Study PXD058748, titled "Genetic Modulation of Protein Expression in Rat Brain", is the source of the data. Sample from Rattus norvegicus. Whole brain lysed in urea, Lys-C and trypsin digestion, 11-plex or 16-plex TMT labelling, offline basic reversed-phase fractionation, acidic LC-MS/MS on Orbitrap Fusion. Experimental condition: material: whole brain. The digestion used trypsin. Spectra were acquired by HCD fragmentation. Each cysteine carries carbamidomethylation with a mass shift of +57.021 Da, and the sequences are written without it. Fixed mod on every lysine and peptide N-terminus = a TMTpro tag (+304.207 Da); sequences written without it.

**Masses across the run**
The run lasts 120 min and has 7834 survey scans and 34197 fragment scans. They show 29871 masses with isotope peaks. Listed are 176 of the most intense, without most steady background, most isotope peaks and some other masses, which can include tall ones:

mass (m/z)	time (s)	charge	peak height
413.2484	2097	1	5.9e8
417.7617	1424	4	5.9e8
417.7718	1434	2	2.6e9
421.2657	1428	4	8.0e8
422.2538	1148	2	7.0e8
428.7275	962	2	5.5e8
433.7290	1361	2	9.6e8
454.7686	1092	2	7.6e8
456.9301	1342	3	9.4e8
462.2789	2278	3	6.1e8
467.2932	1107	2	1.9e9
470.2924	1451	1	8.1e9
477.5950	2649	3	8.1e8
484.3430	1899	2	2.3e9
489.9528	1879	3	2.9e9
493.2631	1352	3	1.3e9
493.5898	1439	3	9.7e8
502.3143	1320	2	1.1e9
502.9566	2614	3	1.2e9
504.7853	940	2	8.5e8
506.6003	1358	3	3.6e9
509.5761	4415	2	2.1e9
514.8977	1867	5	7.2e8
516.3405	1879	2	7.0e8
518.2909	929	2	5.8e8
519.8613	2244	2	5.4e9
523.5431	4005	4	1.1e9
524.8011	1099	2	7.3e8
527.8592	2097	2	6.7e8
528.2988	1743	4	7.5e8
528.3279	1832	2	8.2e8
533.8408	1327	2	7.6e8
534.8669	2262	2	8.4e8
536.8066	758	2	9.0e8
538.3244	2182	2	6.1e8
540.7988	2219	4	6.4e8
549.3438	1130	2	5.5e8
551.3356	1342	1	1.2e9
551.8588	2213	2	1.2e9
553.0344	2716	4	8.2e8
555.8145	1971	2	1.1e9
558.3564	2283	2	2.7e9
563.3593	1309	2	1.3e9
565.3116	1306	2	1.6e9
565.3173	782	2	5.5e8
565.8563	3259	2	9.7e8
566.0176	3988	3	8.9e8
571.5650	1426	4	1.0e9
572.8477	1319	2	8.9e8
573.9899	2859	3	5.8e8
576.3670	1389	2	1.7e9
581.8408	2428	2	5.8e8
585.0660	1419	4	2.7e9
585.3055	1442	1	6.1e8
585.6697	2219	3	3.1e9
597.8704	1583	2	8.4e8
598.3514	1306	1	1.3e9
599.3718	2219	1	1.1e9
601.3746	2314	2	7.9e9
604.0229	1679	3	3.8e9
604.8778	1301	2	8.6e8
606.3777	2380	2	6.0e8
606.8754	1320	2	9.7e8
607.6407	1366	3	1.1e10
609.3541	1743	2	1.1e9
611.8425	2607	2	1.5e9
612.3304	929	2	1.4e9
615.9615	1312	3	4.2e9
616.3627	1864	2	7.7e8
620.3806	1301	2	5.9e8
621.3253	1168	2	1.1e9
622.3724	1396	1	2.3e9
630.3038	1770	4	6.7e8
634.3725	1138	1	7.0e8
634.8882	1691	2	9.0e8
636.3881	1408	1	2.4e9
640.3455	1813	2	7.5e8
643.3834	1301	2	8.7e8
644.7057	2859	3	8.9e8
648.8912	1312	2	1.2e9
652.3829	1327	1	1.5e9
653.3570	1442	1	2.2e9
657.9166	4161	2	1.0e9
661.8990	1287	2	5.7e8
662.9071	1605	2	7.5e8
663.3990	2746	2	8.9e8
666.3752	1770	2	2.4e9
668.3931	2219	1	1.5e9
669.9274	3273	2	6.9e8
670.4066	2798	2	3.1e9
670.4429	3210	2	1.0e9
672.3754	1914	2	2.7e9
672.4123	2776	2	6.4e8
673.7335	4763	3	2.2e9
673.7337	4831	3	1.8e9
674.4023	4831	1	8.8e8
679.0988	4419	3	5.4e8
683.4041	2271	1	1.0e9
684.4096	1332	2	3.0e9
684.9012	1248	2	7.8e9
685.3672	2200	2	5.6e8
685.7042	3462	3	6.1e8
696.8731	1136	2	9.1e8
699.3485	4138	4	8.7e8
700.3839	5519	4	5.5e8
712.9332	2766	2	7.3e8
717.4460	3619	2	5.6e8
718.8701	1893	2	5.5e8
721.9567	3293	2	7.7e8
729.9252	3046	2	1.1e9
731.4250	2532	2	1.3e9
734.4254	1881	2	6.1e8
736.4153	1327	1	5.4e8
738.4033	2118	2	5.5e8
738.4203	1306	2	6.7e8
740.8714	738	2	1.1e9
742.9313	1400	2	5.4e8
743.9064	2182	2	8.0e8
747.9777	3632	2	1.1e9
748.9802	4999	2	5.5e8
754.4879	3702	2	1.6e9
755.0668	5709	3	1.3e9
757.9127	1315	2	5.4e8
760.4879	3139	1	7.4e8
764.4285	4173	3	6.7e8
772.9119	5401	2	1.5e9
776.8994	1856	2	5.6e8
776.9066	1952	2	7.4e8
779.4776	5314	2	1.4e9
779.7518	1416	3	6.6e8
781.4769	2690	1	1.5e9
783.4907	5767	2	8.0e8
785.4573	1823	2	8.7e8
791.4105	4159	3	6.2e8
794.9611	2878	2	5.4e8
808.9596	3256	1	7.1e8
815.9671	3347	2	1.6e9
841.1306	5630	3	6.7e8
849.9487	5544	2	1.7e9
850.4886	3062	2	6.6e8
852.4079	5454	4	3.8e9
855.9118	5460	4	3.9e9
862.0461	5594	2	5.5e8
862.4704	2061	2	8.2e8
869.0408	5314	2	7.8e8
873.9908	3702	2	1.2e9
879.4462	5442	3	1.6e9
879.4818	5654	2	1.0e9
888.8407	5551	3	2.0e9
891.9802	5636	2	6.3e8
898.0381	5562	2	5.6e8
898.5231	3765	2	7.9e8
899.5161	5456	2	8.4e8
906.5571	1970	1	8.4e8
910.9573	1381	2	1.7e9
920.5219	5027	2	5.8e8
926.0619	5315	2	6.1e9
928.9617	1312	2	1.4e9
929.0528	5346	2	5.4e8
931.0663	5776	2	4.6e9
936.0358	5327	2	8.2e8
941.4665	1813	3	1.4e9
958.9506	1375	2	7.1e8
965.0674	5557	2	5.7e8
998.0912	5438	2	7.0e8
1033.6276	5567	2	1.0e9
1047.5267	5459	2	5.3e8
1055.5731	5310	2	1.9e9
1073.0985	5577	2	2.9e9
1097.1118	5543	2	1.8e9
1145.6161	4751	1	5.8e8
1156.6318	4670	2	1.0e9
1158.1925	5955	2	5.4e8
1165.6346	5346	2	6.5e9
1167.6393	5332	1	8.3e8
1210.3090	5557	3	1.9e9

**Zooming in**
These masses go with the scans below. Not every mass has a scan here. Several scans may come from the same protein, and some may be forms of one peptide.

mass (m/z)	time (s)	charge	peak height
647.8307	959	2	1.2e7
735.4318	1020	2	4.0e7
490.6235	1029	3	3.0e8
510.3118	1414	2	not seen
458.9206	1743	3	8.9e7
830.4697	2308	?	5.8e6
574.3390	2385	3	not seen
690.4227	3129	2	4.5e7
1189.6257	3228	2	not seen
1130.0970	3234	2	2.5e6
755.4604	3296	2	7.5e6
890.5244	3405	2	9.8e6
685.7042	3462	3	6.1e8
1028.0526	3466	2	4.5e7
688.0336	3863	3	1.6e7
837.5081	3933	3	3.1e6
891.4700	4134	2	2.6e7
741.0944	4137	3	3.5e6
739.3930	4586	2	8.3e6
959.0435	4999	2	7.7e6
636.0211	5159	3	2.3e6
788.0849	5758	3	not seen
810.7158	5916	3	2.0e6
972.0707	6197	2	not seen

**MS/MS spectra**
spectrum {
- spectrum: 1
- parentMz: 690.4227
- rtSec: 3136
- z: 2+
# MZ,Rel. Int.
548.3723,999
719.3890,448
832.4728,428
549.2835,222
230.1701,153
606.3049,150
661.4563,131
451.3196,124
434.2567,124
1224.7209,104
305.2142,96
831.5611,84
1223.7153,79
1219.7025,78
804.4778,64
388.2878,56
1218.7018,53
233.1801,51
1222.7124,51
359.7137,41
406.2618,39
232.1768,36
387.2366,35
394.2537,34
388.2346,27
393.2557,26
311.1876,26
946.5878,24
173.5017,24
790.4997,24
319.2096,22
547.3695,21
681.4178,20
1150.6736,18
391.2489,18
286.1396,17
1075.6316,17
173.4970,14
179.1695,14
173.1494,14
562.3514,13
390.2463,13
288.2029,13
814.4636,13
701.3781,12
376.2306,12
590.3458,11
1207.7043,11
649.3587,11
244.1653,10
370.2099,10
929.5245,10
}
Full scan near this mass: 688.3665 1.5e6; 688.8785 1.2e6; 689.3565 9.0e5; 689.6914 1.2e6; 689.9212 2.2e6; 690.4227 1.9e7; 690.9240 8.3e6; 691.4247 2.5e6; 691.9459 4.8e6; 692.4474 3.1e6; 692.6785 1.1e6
Putative peptide: EDGLLPK [high]
From: Cell cycle and apoptosis regulator 2 (Ccar2, F1LM55)
Annotated peaks: y1 451.3196; y2 548.3723; y3 661.4563; y5 831.5611; y6 946.5878; b1 434.2567; b2 549.2835; b3 606.3049; b4 719.3890; b5 832.4728; b6 929.5245; b4-H2O 701.3781; b5-H2O 814.4636; a1 406.2618; a5 804.4778; precursor-H2O(2+) 681.4178; int(DGL) 286.1396; tag ion 305.2142

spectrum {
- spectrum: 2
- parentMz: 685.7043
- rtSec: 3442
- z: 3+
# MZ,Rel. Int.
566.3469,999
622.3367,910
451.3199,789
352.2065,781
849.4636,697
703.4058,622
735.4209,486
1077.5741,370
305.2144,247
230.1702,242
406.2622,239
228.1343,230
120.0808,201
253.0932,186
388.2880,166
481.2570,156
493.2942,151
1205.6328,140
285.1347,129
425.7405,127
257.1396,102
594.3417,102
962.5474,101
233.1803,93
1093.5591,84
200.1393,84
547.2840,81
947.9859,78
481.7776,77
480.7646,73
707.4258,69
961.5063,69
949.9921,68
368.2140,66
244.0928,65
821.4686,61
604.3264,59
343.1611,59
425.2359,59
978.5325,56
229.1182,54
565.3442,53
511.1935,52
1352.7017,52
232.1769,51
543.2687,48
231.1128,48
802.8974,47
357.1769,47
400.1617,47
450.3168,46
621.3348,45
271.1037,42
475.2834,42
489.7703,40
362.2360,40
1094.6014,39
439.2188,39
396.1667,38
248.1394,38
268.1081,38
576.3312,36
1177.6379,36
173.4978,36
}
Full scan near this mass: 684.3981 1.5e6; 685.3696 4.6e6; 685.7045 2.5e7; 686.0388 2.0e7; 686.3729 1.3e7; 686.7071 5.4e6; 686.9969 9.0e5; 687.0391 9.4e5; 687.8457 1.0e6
Putative peptide: TSELNLDQFHDK [high]
From: Calnexin (Canx, P35565)
Annotated peaks: y1 451.3199; y2 566.3469; y3 703.4058; y3(2+) 352.2065; y4(2+) 425.7405; y5 978.5325; y5(2+) 489.7703; y6 1093.5591; y6(2+) 547.2840; b1 406.2622; b2 493.2942; b3 622.3367; b4 735.4209; b5 849.4636; b6 962.5474; b7 1077.5741; b8 1205.6328; b9 1352.7017; b11(2+) 802.8974; y5-NH3 961.5063; y5-H2O(2+) 480.7646; y5-NH3(2+) 481.2570; b2-H2O 475.2834; b3-H2O 604.3264; a3 594.3417; a4 707.4258; a5 821.4686; a8 1177.6379; int(LN-CO) 200.1393; int(LN) 228.1343; int(LD) 229.1182; int(DQ) 244.0928; int(HD) 253.0932; int(FH-CO) 257.1396; int(FH) 285.1347; int(NLD) 343.1611; int(ELN) 357.1769; int(FHD) 400.1617; imm. F 120.0808; tag ion 305.2144

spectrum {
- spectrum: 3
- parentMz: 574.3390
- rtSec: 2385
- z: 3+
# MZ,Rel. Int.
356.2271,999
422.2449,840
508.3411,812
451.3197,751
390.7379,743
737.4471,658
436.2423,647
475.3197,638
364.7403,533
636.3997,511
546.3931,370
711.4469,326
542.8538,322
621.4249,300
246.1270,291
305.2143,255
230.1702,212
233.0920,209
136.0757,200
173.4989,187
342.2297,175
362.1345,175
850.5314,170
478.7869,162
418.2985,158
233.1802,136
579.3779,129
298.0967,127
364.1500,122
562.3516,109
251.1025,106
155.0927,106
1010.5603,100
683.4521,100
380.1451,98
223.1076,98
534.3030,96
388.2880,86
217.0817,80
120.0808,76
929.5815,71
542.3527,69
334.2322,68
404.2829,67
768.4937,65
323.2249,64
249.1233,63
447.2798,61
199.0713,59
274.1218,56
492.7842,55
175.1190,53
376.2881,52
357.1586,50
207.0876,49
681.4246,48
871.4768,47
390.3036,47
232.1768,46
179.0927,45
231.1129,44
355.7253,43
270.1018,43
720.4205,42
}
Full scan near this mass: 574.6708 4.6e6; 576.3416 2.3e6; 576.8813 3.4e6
Putative peptide: LGVHCITGQK [high]
From: Serine/threonine-protein kinase BRSK1 (Brsk1, B2DD29)
Annotated peaks: y1 451.3197; y2 579.3779; y3 636.3997; y4 737.4471; y5 850.5314; y6 1010.5603; b1 418.2985; b2 475.3197; b4 711.4469; b4(2+) 356.2271; b5 871.4768; b5(2+) 436.2423; b6(2+) 492.7842; y2-NH3 562.3516; y4-NH3 720.4205; b7-H2O(2+) 534.3030; a1 390.3036; a3 546.3931; a4 683.4521; int(CI-CO) 246.1270; int(HC-CO) 270.1018; int(CI) 274.1218; int(HC) 298.0967; tag ion 305.2143

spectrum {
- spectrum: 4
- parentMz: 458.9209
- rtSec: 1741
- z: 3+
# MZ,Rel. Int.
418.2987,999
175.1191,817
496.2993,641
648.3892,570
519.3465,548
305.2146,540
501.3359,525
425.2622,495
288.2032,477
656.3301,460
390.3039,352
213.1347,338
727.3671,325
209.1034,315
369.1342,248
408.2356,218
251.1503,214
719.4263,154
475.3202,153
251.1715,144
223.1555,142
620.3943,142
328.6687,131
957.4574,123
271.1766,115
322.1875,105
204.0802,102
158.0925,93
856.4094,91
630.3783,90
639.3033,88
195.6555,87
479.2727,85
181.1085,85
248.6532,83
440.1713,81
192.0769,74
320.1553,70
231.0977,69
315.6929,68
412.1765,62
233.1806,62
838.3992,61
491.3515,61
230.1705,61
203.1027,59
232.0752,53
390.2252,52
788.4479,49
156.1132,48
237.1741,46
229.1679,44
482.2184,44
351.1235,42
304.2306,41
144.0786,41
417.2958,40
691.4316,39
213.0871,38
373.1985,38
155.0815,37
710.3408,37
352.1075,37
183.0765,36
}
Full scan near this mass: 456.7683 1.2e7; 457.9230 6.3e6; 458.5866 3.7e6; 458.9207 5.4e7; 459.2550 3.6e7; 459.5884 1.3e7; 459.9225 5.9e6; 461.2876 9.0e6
Putative peptide: LTEACAHLR [high]
From: Chronophin (Pdxp, Q8VD52)
Annotated peaks: y1 175.1191; y2 288.2032; y3 425.2622; y3(2+) 213.1347; y4 496.2993; y4(2+) 248.6532; y5 656.3301; y5(2+) 328.6687; y6 727.3671; y7 856.4094; y8 957.4574; b1 418.2987; b2 519.3465; b3 648.3892; b4 719.4263; y1-NH3 158.0925; y2-NH3 271.1766; y3-NH3 408.2356; y4-NH3 479.2727; y5-NH3 639.3033; y5-NH3(2+) 320.1553; y6-NH3 710.3408; y7-H2O 838.3992; b2-H2O 501.3359; b3-H2O 630.3783; a1 390.3039; a2 491.3515; a3 620.3943; a4 691.4316; int(AH-CO) 181.1085; int(TE-CO) 203.1027; int(AC-CO) 204.0802; int(AH) 209.1034; int(TE-H2O) 213.0871; int(HL-CO) 223.1555; int(TE) 231.0977; int(AC) 232.0752; int(HL) 251.1503; int(AHL) 322.1875; int(CAH) 369.1342; int(ACAH) 440.1713; int(CAHL) 482.2184; tag ion 305.2146

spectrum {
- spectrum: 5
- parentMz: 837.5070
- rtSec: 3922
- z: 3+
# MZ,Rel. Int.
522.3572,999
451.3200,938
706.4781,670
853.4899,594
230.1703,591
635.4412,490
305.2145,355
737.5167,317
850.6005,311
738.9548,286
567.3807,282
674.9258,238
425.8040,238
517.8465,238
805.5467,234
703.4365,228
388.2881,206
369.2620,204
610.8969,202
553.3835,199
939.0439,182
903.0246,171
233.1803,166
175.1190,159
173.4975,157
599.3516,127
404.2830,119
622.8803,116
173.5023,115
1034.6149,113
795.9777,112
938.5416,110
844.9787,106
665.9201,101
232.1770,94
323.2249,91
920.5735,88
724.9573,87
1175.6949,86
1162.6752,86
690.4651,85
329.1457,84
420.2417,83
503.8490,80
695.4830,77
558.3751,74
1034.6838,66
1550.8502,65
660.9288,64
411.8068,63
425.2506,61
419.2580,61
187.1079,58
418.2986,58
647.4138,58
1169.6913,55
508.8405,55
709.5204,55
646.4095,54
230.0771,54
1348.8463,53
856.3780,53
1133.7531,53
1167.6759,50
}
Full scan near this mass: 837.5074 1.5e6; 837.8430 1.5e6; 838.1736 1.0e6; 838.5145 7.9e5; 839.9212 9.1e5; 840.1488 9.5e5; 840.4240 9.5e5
Putative peptide: KLPSVSQGANDVALAK [high]
From: Cytospin-A (Specc1l, Q2KN99)
Annotated peaks: y1 451.3200; y2 522.3572; y3 635.4412; y4 706.4781; y5 805.5467; y6 920.5735; y7 1034.6149; y9 1162.6752; b1 737.5167; b1(2+) 369.2620; b2 850.6005; b2(2+) 425.8040; b4 1034.6838; b4(2+) 517.8465; b5 1133.7531; b5(2+) 567.3807; b6(2+) 610.8969; b7 1348.8463; b7(2+) 674.9258; b8(2+) 703.4365; b9(2+) 738.9548; b10(2+) 795.9777; b11(2+) 853.4899; b12(2+) 903.0246; b13(2+) 938.5416; b4-H2O(2+) 508.8405; b5-H2O(2+) 558.3751; b7-H2O(2+) 665.9201; b11-NH3(2+) 844.9787; a1 709.5204; int(SV) 187.1079; int(ND) 230.0771; int(NDV) 329.1457; tag ion 305.2145; b13(2+) isotope 939.0439

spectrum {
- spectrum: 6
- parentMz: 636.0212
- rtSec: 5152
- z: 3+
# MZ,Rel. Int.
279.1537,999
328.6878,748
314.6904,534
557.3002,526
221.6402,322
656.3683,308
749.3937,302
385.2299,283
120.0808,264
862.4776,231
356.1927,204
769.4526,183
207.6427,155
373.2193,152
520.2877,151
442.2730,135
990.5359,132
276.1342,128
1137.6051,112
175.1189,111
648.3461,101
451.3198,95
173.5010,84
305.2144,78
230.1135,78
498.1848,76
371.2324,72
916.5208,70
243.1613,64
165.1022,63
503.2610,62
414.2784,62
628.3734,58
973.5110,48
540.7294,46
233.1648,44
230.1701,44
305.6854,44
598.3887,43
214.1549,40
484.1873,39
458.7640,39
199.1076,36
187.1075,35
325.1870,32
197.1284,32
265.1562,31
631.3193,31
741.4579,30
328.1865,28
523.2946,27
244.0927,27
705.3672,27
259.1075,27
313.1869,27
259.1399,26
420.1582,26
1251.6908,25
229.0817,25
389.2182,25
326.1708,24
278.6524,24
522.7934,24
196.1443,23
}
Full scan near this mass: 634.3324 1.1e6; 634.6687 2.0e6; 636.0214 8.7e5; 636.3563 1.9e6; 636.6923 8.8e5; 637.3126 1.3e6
Putative peptide: HDVLFQITQFPTR [high]
From: Chondroitin sulfate proteoglycan 4 (Cspg4, Q00657)
Annotated peaks: y1 175.1189; y3 373.2193; y4 520.2877; y5 648.3461; y6 749.3937; y7 862.4776; y8 990.5359; y9 1137.6051; b1 442.2730; b1(2+) 221.6402; b2 557.3002; b2(2+) 279.1537; b3 656.3683; b3(2+) 328.6878; b4 769.4526; b4(2+) 385.2299; b5 916.5208; b5(2+) 458.7640; b6(2+) 522.7934; y2-NH3 259.1399; y3-NH3 356.1927; y4-NH3 503.2610; y5-NH3 631.3193; y8-NH3 973.5110; a1 414.2784; a3 628.3734; a4 741.4579; int(PT) 199.1076; int(TQ) 230.1135; int(FQ) 276.1342; int(DVL) 328.1865; int(LFQ) 389.2182; imm. F 120.0808; tag ion 305.2144; b6(2+) isotope 523.2946

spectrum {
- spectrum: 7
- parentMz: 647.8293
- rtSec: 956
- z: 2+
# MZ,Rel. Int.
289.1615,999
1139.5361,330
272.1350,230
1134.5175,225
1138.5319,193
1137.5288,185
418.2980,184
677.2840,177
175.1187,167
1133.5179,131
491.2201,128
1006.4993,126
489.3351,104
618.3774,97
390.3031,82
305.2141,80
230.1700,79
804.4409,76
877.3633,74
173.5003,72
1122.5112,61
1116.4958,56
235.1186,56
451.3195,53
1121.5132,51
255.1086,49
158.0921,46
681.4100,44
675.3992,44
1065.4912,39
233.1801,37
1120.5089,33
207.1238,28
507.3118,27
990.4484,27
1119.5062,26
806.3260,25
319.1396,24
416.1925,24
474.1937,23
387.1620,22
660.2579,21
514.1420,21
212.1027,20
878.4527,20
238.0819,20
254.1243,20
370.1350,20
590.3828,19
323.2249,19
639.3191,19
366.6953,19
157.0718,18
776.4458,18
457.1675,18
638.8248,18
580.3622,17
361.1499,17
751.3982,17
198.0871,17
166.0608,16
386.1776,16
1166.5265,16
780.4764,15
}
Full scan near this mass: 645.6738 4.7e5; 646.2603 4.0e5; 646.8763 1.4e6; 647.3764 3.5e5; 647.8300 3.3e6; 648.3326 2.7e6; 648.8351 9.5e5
Putative peptide: LAEGESDNR [high]
From: Metastasis-associated gene family, member 2 (Mta2, B2GV01)
Annotated peaks: y1 175.1187; y2 289.1615; y4 491.2201; y6 677.2840; y7 806.3260; y8 877.3633; b1 418.2980; b2 489.3351; b3 618.3774; b4 675.3992; b5 804.4409; b7 1006.4993; y1-NH3 158.0921; y2-NH3 272.1350; y3-H2O 386.1776; y3-NH3 387.1620; y4-NH3 474.1937; y6-NH3 660.2579; a1 390.3031; a3 590.3828; a5 776.4458; precursor-H2O(2+) 638.8248; precursor-NH3(2+) 639.3191; tag ion 305.2141

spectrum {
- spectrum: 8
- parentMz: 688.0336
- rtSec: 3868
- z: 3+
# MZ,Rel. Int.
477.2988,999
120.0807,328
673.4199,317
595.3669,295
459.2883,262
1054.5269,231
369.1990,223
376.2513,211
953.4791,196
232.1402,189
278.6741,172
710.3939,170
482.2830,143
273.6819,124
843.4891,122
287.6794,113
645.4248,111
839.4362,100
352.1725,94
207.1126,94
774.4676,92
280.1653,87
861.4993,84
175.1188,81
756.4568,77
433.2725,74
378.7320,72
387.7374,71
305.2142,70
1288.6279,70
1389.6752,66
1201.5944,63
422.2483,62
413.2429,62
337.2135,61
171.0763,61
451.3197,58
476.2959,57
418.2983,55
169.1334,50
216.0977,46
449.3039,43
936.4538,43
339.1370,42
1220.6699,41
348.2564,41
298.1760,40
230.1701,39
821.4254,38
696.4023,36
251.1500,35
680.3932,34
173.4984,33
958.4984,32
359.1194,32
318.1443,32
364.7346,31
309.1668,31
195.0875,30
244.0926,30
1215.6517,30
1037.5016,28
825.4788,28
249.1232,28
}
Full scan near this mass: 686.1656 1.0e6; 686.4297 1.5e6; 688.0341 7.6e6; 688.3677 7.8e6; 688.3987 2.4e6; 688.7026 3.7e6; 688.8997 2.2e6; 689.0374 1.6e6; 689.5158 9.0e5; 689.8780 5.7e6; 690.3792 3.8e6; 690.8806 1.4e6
Putative peptide: ATPVTSFTNEDLLHGR [high]
From: Chondroitin sulfate proteoglycan 4 (Cspg4, Q00657)
Annotated peaks: y1 175.1188; y2 232.1402; y3 369.1990; y4 482.2830; y5 595.3669; y6 710.3939; y7 839.4362; y8 953.4791; y9 1054.5269; y10 1201.5944; y11 1288.6279; y12 1389.6752; b1 376.2513; b2 477.2988; b4 673.4199; b5 774.4676; b6 861.4993; y3-NH3 352.1725; y7-H2O 821.4254; y8-NH3 936.4538; y9-NH3 1037.5016; b2-H2O 459.2883; b5-H2O 756.4568; b6-H2O 843.4891; a1 348.2564; a2 449.3039; a4 645.4248; int(HG) 195.0875; int(TN) 216.0977; int(NE) 244.0926; int(FT) 249.1232; int(LH) 251.1500; int(TPV-H2O) 280.1653; int(TPV) 298.1760; int(NED) 359.1194; imm. F 120.0807; tag ion 305.2142

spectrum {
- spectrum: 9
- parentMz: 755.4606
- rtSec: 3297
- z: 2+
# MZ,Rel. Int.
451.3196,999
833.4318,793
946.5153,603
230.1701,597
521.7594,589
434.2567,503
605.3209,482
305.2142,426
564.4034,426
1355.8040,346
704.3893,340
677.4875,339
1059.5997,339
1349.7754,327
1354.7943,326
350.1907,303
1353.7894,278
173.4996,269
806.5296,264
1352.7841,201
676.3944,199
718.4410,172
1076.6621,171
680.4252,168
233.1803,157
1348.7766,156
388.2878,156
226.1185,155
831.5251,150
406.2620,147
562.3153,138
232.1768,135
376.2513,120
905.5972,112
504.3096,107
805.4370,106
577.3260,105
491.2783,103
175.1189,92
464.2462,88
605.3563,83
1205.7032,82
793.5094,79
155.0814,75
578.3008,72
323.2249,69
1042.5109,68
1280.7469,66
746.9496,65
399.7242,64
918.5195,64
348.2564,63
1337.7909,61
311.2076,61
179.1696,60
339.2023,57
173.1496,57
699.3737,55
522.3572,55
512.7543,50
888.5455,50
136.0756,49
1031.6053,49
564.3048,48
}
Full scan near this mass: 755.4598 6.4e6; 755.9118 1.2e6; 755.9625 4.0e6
Putative peptide: EGNVELLK [high]
From: Mitochondrial ribosomal protein S35 (Mrps35, A0ABK0LF84)
Annotated peaks: y1 451.3196; y2 564.4034; y3 677.4875; y4 806.5296; y5 905.5972; y7 1076.6621; b1 434.2567; b2 491.2783; b3 605.3209; b4 704.3893; b5 833.4318; b6 946.5153; b7 1059.5997; a1 406.2620; a3 577.3260; a4 676.3944; a5 805.4370; a6 918.5195; a7 1031.6053; precursor-NH3(2+) 746.9496; tag ion 305.2142

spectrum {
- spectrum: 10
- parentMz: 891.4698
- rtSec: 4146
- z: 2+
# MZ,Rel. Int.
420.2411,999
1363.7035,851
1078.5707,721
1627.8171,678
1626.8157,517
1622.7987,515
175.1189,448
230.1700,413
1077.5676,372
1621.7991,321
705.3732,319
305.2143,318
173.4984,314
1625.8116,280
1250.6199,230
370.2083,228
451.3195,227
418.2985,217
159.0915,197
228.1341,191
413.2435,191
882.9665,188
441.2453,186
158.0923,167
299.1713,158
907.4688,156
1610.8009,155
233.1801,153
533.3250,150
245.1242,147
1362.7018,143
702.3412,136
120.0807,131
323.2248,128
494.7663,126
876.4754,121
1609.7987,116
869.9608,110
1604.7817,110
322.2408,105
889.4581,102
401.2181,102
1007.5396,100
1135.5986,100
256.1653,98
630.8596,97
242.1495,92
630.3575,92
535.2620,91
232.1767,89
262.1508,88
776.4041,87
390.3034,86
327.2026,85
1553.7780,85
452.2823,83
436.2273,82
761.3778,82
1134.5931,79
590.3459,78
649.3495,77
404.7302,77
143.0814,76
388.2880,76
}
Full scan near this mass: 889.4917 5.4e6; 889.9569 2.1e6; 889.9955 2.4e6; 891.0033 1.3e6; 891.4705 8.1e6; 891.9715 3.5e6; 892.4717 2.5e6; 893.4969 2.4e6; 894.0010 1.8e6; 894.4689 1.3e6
Putative peptide: DIGDTTVQLSWSR [high]
From: Contactin-2 (Cntn2, P22063)
Annotated peaks: y1 175.1189; y2 262.1508; y4 535.2620; y6 776.4041; y9 1077.5676; y12 1362.7018; b1 420.2411; b2 533.3250; b3 590.3459; b4 705.3732; b6 907.4688; b8 1134.5931; y1-NH3 158.0923; y2-NH3 245.1242; b6-H2O 889.4581; imm. W 159.0915; tag ion 305.2143; b8 isotope 1135.5986

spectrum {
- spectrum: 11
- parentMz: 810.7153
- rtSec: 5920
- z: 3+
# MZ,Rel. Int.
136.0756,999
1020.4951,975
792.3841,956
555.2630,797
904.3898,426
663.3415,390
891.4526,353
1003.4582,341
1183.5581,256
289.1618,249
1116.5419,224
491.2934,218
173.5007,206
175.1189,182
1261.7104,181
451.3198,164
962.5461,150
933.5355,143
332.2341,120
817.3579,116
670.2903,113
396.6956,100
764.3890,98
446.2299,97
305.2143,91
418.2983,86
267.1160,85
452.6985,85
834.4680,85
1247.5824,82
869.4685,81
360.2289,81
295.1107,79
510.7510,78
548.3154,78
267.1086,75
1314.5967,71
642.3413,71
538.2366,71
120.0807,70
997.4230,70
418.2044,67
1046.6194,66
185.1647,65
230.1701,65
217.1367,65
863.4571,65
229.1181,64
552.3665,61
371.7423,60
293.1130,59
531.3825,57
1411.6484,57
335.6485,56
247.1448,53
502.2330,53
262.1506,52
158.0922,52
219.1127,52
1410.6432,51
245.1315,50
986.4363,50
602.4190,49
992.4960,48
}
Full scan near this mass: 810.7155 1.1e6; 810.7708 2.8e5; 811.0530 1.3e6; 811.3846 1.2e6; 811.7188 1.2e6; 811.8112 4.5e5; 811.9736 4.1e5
Putative peptide: WGDEVEYMLVSFDHENR [high]
From: Glutamate--cysteine ligase catalytic subunit (Gclc, P19468)
Annotated peaks: y1 175.1189; y2 289.1618; y3 418.2044; y4 555.2630; y5 670.2903; y5(2+) 335.6485; y6 817.3579; y7 904.3898; y7(2+) 452.6985; y8 1003.4582; y8(2+) 502.2330; y9 1116.5419; y10 1247.5824; y11 1410.6432; b1 491.2934; b2 548.3154; b3 663.3415; b4 792.3841; b5 891.4526; b6 1020.4951; b7 1183.5581; b8 1314.5967; y1-NH3 158.0922; y4-NH3 538.2366; y8-NH3 986.4363; a4 764.3890; a5 863.4571; a6 992.4960; int(ML-CO) 217.1367; int(EV) 229.1181; int(ML) 245.1315; int(HE) 267.1086; int(YM-CO) 267.1160; int(EY) 293.1130; int(YM) 295.1107; imm. F 120.0807; imm. Y 136.0756; tag ion 305.2143; y11 isotope 1411.6484

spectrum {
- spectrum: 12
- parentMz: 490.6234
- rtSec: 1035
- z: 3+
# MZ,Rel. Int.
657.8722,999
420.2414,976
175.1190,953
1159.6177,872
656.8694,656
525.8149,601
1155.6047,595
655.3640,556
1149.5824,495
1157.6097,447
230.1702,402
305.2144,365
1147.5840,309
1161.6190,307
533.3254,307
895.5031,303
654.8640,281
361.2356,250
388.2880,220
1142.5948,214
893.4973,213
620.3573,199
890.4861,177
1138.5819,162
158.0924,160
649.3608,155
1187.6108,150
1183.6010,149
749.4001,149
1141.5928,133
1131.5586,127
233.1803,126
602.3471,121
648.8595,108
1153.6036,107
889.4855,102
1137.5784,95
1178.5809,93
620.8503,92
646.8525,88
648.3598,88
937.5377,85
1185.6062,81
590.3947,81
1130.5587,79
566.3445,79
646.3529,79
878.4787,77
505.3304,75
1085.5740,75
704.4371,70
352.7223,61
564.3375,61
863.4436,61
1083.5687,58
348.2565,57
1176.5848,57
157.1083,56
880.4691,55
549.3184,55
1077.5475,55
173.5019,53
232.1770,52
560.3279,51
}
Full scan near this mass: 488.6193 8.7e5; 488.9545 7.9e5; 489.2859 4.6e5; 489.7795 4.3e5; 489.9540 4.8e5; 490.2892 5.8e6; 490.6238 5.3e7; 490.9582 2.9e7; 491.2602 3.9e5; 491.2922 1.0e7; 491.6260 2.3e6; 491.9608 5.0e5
Putative peptide: DISENKR [high]
From: Heat shock cognate 71 kDa protein (Hspa8, P63018)
Annotated peaks: y1 175.1190; y3(2+) 361.2356; y5 937.5377; y6(2+) 525.8149; b1 420.2414; b2 533.3254; b3 620.3573; b4 749.4001; b5 863.4436; y1-H2O 157.1083; y1-NH3 158.0924; y2-NH3 590.3947; y3-NH3 704.4371; y3-NH3(2+) 352.7223; b3-H2O 602.3471; a2 505.3304; tag ion 305.2144

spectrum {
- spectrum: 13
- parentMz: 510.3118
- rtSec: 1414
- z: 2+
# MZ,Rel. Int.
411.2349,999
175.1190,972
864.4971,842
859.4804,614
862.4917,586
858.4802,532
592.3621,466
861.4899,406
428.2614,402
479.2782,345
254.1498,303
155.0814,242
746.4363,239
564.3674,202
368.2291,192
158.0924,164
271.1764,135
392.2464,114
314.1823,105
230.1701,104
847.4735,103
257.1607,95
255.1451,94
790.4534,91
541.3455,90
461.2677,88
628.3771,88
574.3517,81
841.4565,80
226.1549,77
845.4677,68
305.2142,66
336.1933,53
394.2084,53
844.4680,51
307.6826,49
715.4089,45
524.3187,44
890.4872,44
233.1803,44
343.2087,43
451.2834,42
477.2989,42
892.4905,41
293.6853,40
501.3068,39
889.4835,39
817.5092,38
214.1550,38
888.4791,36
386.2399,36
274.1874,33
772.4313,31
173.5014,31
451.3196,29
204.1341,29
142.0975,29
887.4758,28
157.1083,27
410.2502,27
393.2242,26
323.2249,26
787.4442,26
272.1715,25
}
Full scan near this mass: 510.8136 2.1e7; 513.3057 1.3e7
Putative peptide: SSLPGVR [high]
From: Neurocan core protein (Ncan, P55067)
Annotated peaks: y1 175.1190; y2 274.1874; y4 428.2614; y5 541.3455; y5(2+) 271.1764; y6 628.3771; b1 392.2464; b2 479.2782; b3 592.3621; b5 746.4363; y1-H2O 157.1083; y1-NH3 158.0924; y2-NH3 257.1607; y3-NH3 314.1823; y4-H2O 410.2502; y4-NH3 411.2349; y5-NH3 524.3187; b2-H2O 461.2677; b3-H2O 574.3517; a2 451.2834; a3 564.3674; precursor-H2O(2+) 501.3068; int(PG) 155.0814; int(PGV) 254.1498; tag ion 305.2142

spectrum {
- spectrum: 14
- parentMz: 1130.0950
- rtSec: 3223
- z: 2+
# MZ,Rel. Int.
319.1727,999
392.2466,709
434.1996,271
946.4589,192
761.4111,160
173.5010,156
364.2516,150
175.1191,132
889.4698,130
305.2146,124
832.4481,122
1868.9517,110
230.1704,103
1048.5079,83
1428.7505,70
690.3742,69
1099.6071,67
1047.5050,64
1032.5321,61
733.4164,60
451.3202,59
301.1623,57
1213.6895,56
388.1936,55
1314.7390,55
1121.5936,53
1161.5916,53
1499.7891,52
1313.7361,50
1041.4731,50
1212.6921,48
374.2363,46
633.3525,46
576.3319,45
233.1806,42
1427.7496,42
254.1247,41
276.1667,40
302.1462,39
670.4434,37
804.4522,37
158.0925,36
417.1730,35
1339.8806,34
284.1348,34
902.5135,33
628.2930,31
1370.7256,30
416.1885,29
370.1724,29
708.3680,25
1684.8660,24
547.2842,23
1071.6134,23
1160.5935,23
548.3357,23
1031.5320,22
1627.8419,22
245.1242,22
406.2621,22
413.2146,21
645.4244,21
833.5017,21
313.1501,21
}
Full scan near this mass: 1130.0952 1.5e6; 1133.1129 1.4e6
Putative peptide: SPSGGAAGPLLTPSQSLDGSR [high]
From: Potassium channel tetramerization domain containing 12 (Kctd12, A0A8I5Y7I2)
Annotated peaks: y1 175.1191; y3 319.1727; y4 434.1996; y5 547.2842; y9 946.4589; y10 1047.5050; y11 1160.5935; y13 1370.7256; y14 1427.7496; b1 392.2466; b3 576.3319; b4 633.3525; b5 690.3742; b6 761.4111; b7 832.4481; b8 889.4698; b10 1099.6071; b11 1212.6921; b12 1313.7361; y1-NH3 158.0925; y2-NH3 245.1242; y3-H2O 301.1623; y3-NH3 302.1462; y4-H2O 416.1885; y4-NH3 417.1730; a1 364.2516; a3 548.3357; a6 733.4164; a7 804.4522; a10 1071.6134; precursor-NH3(2+) 1121.5936; int(PSQ) 313.1501; int(PSGGA) 370.1724; int(PSQSLD) 628.2930; tag ion 305.2146; y10 isotope 1048.5079; b11 isotope 1213.6895; b12 isotope 1314.7390; y14 isotope 1428.7505

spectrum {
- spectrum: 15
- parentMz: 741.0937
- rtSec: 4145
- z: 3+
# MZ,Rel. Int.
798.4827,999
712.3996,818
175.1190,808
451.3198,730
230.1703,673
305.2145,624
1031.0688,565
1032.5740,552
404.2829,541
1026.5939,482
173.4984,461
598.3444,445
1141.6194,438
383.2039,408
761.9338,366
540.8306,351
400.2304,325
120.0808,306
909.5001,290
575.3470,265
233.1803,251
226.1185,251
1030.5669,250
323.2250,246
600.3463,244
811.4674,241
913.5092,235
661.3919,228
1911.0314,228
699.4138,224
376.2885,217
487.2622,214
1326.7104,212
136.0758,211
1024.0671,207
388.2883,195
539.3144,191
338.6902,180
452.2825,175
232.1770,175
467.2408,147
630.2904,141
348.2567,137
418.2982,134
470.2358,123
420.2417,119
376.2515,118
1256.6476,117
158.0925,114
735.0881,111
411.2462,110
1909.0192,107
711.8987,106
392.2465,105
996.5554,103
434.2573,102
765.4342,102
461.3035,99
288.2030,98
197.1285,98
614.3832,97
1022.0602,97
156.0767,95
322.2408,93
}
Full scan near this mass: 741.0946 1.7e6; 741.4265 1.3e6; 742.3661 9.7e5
Putative peptide: VKEDDLDVVLSPQR [high]
From: Eukaryotic translation initiation factor 4E nuclear import factor 1 (Eif4enif1, A0A8I6A9M0)
Annotated peaks: y1 175.1190; y3 400.2304; y4 487.2622; y5 600.3463; y6 699.4138; y7 798.4827; y8 913.5092; y9 1026.5939; y10 1141.6194; y11 1256.6476; y13(2+) 909.5001; b1 404.2829; b4(2+) 540.8306; b5(2+) 598.3444; b7(2+) 712.3996; b8(2+) 761.9338; b9(2+) 811.4674; y1-NH3 158.0925; y3-NH3 383.2039; y4-NH3 470.2358; a1 376.2885; precursor-H2O(3+) 735.0881; int(PQ) 226.1185; tag ion 305.2145

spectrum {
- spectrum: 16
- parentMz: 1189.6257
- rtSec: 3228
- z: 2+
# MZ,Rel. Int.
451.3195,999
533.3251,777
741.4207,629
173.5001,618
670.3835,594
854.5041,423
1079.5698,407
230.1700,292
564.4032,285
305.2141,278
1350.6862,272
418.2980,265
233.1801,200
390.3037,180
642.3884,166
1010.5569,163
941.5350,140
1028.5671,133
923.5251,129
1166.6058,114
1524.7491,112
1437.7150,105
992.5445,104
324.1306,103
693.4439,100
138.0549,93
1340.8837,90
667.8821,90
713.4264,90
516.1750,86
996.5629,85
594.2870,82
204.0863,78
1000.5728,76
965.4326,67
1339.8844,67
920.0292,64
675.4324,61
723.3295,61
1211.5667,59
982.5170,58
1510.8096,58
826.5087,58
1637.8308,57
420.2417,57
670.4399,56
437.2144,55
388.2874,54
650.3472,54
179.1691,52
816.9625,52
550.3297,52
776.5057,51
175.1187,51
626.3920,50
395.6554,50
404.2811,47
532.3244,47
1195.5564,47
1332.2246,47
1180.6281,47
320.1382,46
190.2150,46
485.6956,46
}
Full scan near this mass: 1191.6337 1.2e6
Putative peptide: LDHALSSPSSPCEEIK [high]
From: Phytanoyl-CoA hydroxylase-interacting protein-like (Phyhipl, Q6AYN4)
Annotated peaks: y1 451.3195; y2 564.4032; y3 693.4439; y5 982.5170; y6 1079.5698; y7 1166.6058; y9 1350.6862; y10 1437.7150; y11 1524.7491; y12 1637.8308; b1 418.2980; b2 533.3251; b3 670.3835; b4 741.4207; b5 854.5041; b6 941.5350; b7 1028.5671; b10(2+) 650.3472; y3-H2O 675.4324; b6-H2O 923.5251; b7-H2O 1010.5569; a1 390.3037; a3 642.3884; a4 713.4264; a5 826.5087; a7 1000.5728; precursor-H2O(2+) 1180.6281; int(DHA) 324.1306; int(DHAL) 437.2144; int(PCEE) 516.1750; tag ion 305.2141

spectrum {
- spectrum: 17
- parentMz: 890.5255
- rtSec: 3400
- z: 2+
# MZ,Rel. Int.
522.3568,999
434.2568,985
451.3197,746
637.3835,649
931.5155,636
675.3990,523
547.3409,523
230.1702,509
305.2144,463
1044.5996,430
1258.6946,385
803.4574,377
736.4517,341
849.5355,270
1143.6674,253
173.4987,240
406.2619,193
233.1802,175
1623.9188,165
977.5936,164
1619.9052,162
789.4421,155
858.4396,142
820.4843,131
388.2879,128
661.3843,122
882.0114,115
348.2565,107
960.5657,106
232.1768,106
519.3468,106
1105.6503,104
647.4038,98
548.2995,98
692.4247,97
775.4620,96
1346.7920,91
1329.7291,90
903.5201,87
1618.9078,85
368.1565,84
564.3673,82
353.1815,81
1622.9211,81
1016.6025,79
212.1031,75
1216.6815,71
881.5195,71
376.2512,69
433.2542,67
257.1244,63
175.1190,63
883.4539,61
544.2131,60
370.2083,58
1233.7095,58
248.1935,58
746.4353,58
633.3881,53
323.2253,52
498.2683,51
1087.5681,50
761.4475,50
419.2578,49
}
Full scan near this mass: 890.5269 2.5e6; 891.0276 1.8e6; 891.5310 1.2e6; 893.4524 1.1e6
Putative peptide: ELQQQLVDAK [high]
From: Taxilin gamma (Txlng, A0A0G2QC39)
Annotated peaks: y1 451.3197; y2 522.3568; y3 637.3835; y4 736.4517; y5 849.5355; y6 977.5936; y7 1105.6503; y8 1233.7095; y9 1346.7920; b1 434.2568; b2 547.3409; b3 675.3990; b4 803.4574; b5 931.5155; b6 1044.5996; b7 1143.6674; b8 1258.6946; b9 1329.7291; y6-NH3 960.5657; y8-NH3 1216.6815; a1 406.2619; a2 519.3468; a3 647.4038; a4 775.4620; a5 903.5201; a6 1016.6025; precursor-H2O(2+) 881.5195; precursor-NH3(2+) 882.0114; int(QQ) 257.1244; int(LQQ) 370.2083; int(LQQQ) 498.2683; tag ion 305.2144

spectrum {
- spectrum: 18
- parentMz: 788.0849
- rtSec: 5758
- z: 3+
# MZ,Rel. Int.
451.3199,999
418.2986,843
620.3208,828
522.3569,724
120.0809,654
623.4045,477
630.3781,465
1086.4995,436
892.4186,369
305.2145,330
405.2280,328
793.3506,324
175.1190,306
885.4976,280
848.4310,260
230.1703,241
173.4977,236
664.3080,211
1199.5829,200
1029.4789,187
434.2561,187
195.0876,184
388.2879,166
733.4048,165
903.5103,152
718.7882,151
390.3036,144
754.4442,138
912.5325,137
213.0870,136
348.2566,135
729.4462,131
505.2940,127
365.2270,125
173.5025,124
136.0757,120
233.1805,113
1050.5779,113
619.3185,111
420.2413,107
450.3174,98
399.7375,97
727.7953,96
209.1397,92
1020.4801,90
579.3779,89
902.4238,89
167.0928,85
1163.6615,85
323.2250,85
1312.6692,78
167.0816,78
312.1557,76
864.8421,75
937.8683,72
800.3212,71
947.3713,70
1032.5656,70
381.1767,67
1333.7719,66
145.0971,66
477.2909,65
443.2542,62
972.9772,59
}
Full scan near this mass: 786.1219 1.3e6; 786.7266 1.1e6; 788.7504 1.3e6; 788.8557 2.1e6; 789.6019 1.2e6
Putative peptide: IPDVSSFLLGHVEGSDMVR [high]
From: Protein O-mannose kinase (Pomk, Q4V8A9)
Annotated peaks: y1 175.1190; y3 405.2280; y6 664.3080; y7 793.3506; y8 892.4186; y9 1029.4789; y10 1086.4995; y11 1199.5829; y12 1312.6692; y18(2+) 972.9772; b1 418.2986; b3 630.3781; b4 729.4462; b6 903.5103; b7 1050.5779; b8 1163.6615; b10 1333.7719; b6-H2O 885.4976; b7-H2O 1032.5656; a1 390.3036; int(GH-CO) 167.0928; int(GH) 195.0876; int(PD) 213.0870; int(PDV) 312.1557; imm. F 120.0809; tag ion 305.2145

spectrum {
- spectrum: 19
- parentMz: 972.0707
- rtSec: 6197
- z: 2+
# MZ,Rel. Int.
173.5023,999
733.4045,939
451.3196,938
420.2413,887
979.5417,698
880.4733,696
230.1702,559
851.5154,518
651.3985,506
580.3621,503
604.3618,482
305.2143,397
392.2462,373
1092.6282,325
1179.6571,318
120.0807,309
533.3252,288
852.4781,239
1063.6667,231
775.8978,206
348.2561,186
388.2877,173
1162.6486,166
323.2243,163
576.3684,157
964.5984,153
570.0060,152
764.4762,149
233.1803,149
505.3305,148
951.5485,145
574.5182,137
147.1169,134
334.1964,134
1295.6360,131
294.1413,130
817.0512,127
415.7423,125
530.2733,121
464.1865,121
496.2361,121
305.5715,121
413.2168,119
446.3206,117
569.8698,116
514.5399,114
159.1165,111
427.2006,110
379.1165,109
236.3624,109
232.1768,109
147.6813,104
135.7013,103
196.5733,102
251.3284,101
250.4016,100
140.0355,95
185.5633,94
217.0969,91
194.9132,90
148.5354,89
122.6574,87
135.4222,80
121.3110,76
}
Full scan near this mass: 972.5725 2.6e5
Putative peptide: DLAEFVISLAEK [high]
From: ATP-dependent RNA helicase DHX8 (Dhx8, A0A0G2K283)
Annotated peaks: y1 451.3196; y2 580.3621; y3 651.3985; y4 764.4762; y5 851.5154; y6 964.5984; y7 1063.6667; b1 420.2413; b2 533.3252; b3 604.3618; b4 733.4045; b5 880.4733; b6 979.5417; b7 1092.6282; b8 1179.6571; a1 392.2462; a2 505.3305; a3 576.3684; a5 852.4781; a6 951.5485; imm. F 120.0807; tag ion 305.2143

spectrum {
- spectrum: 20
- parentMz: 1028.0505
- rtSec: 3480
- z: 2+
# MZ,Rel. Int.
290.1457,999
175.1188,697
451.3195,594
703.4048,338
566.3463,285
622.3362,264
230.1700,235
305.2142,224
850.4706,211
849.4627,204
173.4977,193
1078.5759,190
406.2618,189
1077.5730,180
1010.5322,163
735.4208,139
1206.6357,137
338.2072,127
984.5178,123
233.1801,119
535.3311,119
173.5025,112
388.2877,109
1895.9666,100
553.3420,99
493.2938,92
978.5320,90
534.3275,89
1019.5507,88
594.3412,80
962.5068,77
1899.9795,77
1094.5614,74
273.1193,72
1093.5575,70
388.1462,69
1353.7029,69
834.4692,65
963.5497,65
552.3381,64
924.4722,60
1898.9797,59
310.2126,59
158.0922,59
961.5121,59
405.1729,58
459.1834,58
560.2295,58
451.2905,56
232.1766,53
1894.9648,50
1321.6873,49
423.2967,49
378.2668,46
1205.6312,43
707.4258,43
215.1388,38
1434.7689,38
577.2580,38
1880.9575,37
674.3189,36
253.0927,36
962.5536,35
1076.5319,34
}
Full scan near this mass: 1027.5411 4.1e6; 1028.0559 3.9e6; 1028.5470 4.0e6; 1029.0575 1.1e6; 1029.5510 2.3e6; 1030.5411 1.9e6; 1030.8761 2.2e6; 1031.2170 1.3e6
The same neutral mass as scan 2, at another charge. Shared peaks include scan 2's b6, b7, b8, y1, y2, y3, y5 and y6.
Putative peptide: TSELNLDQFHDK [high]
From: Calnexin (Canx, P35565)
Annotated peaks: y1 451.3195; y2 566.3463; y3 703.4048; y4 850.4706; y5 978.5320; y6 1093.5575; y7 1206.6357; b1 406.2618; b2 493.2938; b3 622.3362; b4 735.4208; b5 849.4627; b6 962.5536; b7 1077.5730; b8 1205.6312; y5-NH3 961.5121; y6-NH3 1076.5319; a1 378.2668; a3 594.3412; a4 707.4258; tag ion 305.2142; b7 isotope 1078.5759; y6 isotope 1094.5614

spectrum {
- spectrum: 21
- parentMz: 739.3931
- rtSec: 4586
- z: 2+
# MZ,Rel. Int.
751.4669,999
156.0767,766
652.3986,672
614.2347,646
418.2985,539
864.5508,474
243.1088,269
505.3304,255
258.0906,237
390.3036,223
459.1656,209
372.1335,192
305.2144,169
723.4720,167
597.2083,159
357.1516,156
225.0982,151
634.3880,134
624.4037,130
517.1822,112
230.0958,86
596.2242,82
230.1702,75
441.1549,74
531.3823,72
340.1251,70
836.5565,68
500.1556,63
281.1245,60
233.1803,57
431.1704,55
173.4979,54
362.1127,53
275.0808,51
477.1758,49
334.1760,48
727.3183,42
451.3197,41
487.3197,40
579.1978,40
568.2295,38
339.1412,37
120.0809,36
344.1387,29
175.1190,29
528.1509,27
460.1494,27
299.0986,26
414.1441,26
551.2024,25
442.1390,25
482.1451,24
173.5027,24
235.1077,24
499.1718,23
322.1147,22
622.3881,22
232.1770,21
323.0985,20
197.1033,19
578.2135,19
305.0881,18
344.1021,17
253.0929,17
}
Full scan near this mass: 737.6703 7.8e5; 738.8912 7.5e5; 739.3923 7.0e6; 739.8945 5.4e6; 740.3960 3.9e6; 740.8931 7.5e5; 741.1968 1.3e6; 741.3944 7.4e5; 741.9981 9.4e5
Putative peptide: ISFVIPCNSH [high]
From: Scrapie-responsive protein 1 (Scrg1, Q9Z0K6)
Annotated peaks: y1 156.0767; y2 243.1088; y3 357.1516; y4 517.1822; y5 614.2347; y6 727.3183; b1 418.2985; b2 505.3304; b3 652.3986; b4 751.4669; b5 864.5508; y2-H2O 225.0982; y3-H2O 339.1412; y3-NH3 340.1251; y4-H2O 499.1718; y4-NH3 500.1556; y5-H2O 596.2242; y5-NH3 597.2083; b2-H2O 487.3197; b3-H2O 634.3880; a1 390.3036; a3 624.4037; a4 723.4720; a5 836.5565; int(PC-CO) 230.0958; int(SF) 235.1077; int(PC) 258.0906; int(CN) 275.0808; int(SFV) 334.1760; int(CNS-H2O) 344.1021; int(CNS) 362.1127; int(PCN) 372.1335; int(PCNS) 459.1656; imm. F 120.0809; tag ion 305.2144

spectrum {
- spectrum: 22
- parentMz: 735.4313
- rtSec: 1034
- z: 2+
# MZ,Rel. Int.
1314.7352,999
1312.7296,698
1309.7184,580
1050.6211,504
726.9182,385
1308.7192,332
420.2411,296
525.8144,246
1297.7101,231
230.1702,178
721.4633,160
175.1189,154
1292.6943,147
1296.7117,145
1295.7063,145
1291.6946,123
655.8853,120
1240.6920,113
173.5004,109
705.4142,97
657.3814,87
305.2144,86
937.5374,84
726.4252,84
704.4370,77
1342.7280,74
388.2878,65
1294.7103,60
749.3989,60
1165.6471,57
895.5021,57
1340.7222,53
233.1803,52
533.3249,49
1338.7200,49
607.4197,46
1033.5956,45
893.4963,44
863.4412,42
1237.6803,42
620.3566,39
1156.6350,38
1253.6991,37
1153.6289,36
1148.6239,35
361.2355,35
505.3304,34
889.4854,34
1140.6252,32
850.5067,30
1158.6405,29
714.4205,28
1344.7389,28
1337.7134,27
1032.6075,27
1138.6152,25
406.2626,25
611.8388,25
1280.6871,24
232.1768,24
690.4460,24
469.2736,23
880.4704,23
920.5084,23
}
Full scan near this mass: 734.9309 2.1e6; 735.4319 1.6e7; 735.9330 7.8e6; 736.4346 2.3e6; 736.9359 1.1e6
The same neutral mass as scan 12, in a different charge state and at about the same time. Shared peaks include that scan's b1, b2, b3, b4, b5, y1, y5 and y6(2+).
Putative peptide: DISENKR [high]
From: Heat shock cognate 71 kDa protein (Hspa8, P63018)
Annotated peaks: y1 175.1189; y2 607.4197; y3 721.4633; y4 850.5067; y5 937.5374; y5(2+) 469.2736; y6 1050.6211; y6(2+) 525.8144; b1 420.2411; b2 533.3249; b3 620.3566; b4 749.3989; b5 863.4412; y3-NH3 704.4370; y5-NH3 920.5084; y6-H2O 1032.6075; y6-NH3 1033.5956; a2 505.3304; precursor-H2O(2+) 726.4252; precursor-NH3(2+) 726.9182; tag ion 305.2144

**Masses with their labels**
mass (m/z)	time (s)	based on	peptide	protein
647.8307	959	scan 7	LAEGESDNR	Mta2
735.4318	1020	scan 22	DISENKR	Hspa8
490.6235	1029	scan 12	DISENKR	Hspa8
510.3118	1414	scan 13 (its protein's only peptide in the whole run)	SSLPGVR	Ncan (rests on one peptide)
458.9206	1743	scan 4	LTEACAHLR	Pdxp
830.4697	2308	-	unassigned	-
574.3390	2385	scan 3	LGVHCITGQK	Brsk1
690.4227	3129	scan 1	EDGLLPK	Ccar2
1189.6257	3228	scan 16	LDHALSSPSSPCEEIK	Phyhipl
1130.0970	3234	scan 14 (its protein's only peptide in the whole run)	SPSGGAAGPLLTPSQSLDGSR	Kctd12 (rests on one peptide)
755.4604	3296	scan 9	EGNVELLK	Mrps35
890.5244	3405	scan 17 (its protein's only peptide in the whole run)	ELQQQLVDAK	Txlng (rests on one peptide)
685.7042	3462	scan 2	TSELNLDQFHDK	Canx
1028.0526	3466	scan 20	TSELNLDQFHDK	Canx
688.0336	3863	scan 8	ATPVTSFTNEDLLHGR	Cspg4
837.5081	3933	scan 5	KLPSVSQGANDVALAK	Specc1l
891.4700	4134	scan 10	DIGDTTVQLSWSR	Cntn2
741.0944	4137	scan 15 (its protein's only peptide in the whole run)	VKEDDLDVVLSPQR	Eif4enif1 (rests on one peptide)
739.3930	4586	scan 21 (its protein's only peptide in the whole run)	ISFVIPCNSH	Scrg1 (rests on one peptide)
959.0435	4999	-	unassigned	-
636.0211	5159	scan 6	HDVLFQITQFPTR	Cspg4
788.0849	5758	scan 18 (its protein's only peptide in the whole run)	IPDVSSFLLGHVEGSDMVR	Pomk (rests on one peptide)
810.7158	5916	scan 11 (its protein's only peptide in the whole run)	WGDEVEYMLVSFDHENR	Gclc (rests on one peptide)
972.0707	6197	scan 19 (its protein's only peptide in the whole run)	DLAEFVISLAEK	Dhx8 (rests on one peptide)

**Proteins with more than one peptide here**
- Scans 6 and 8: 2 peptides of Chondroitin sulfate proteoglycan 4 (Cspg4, Q00657). These scans cover residues 958-973 and 1749-1761 of its 2326 residues.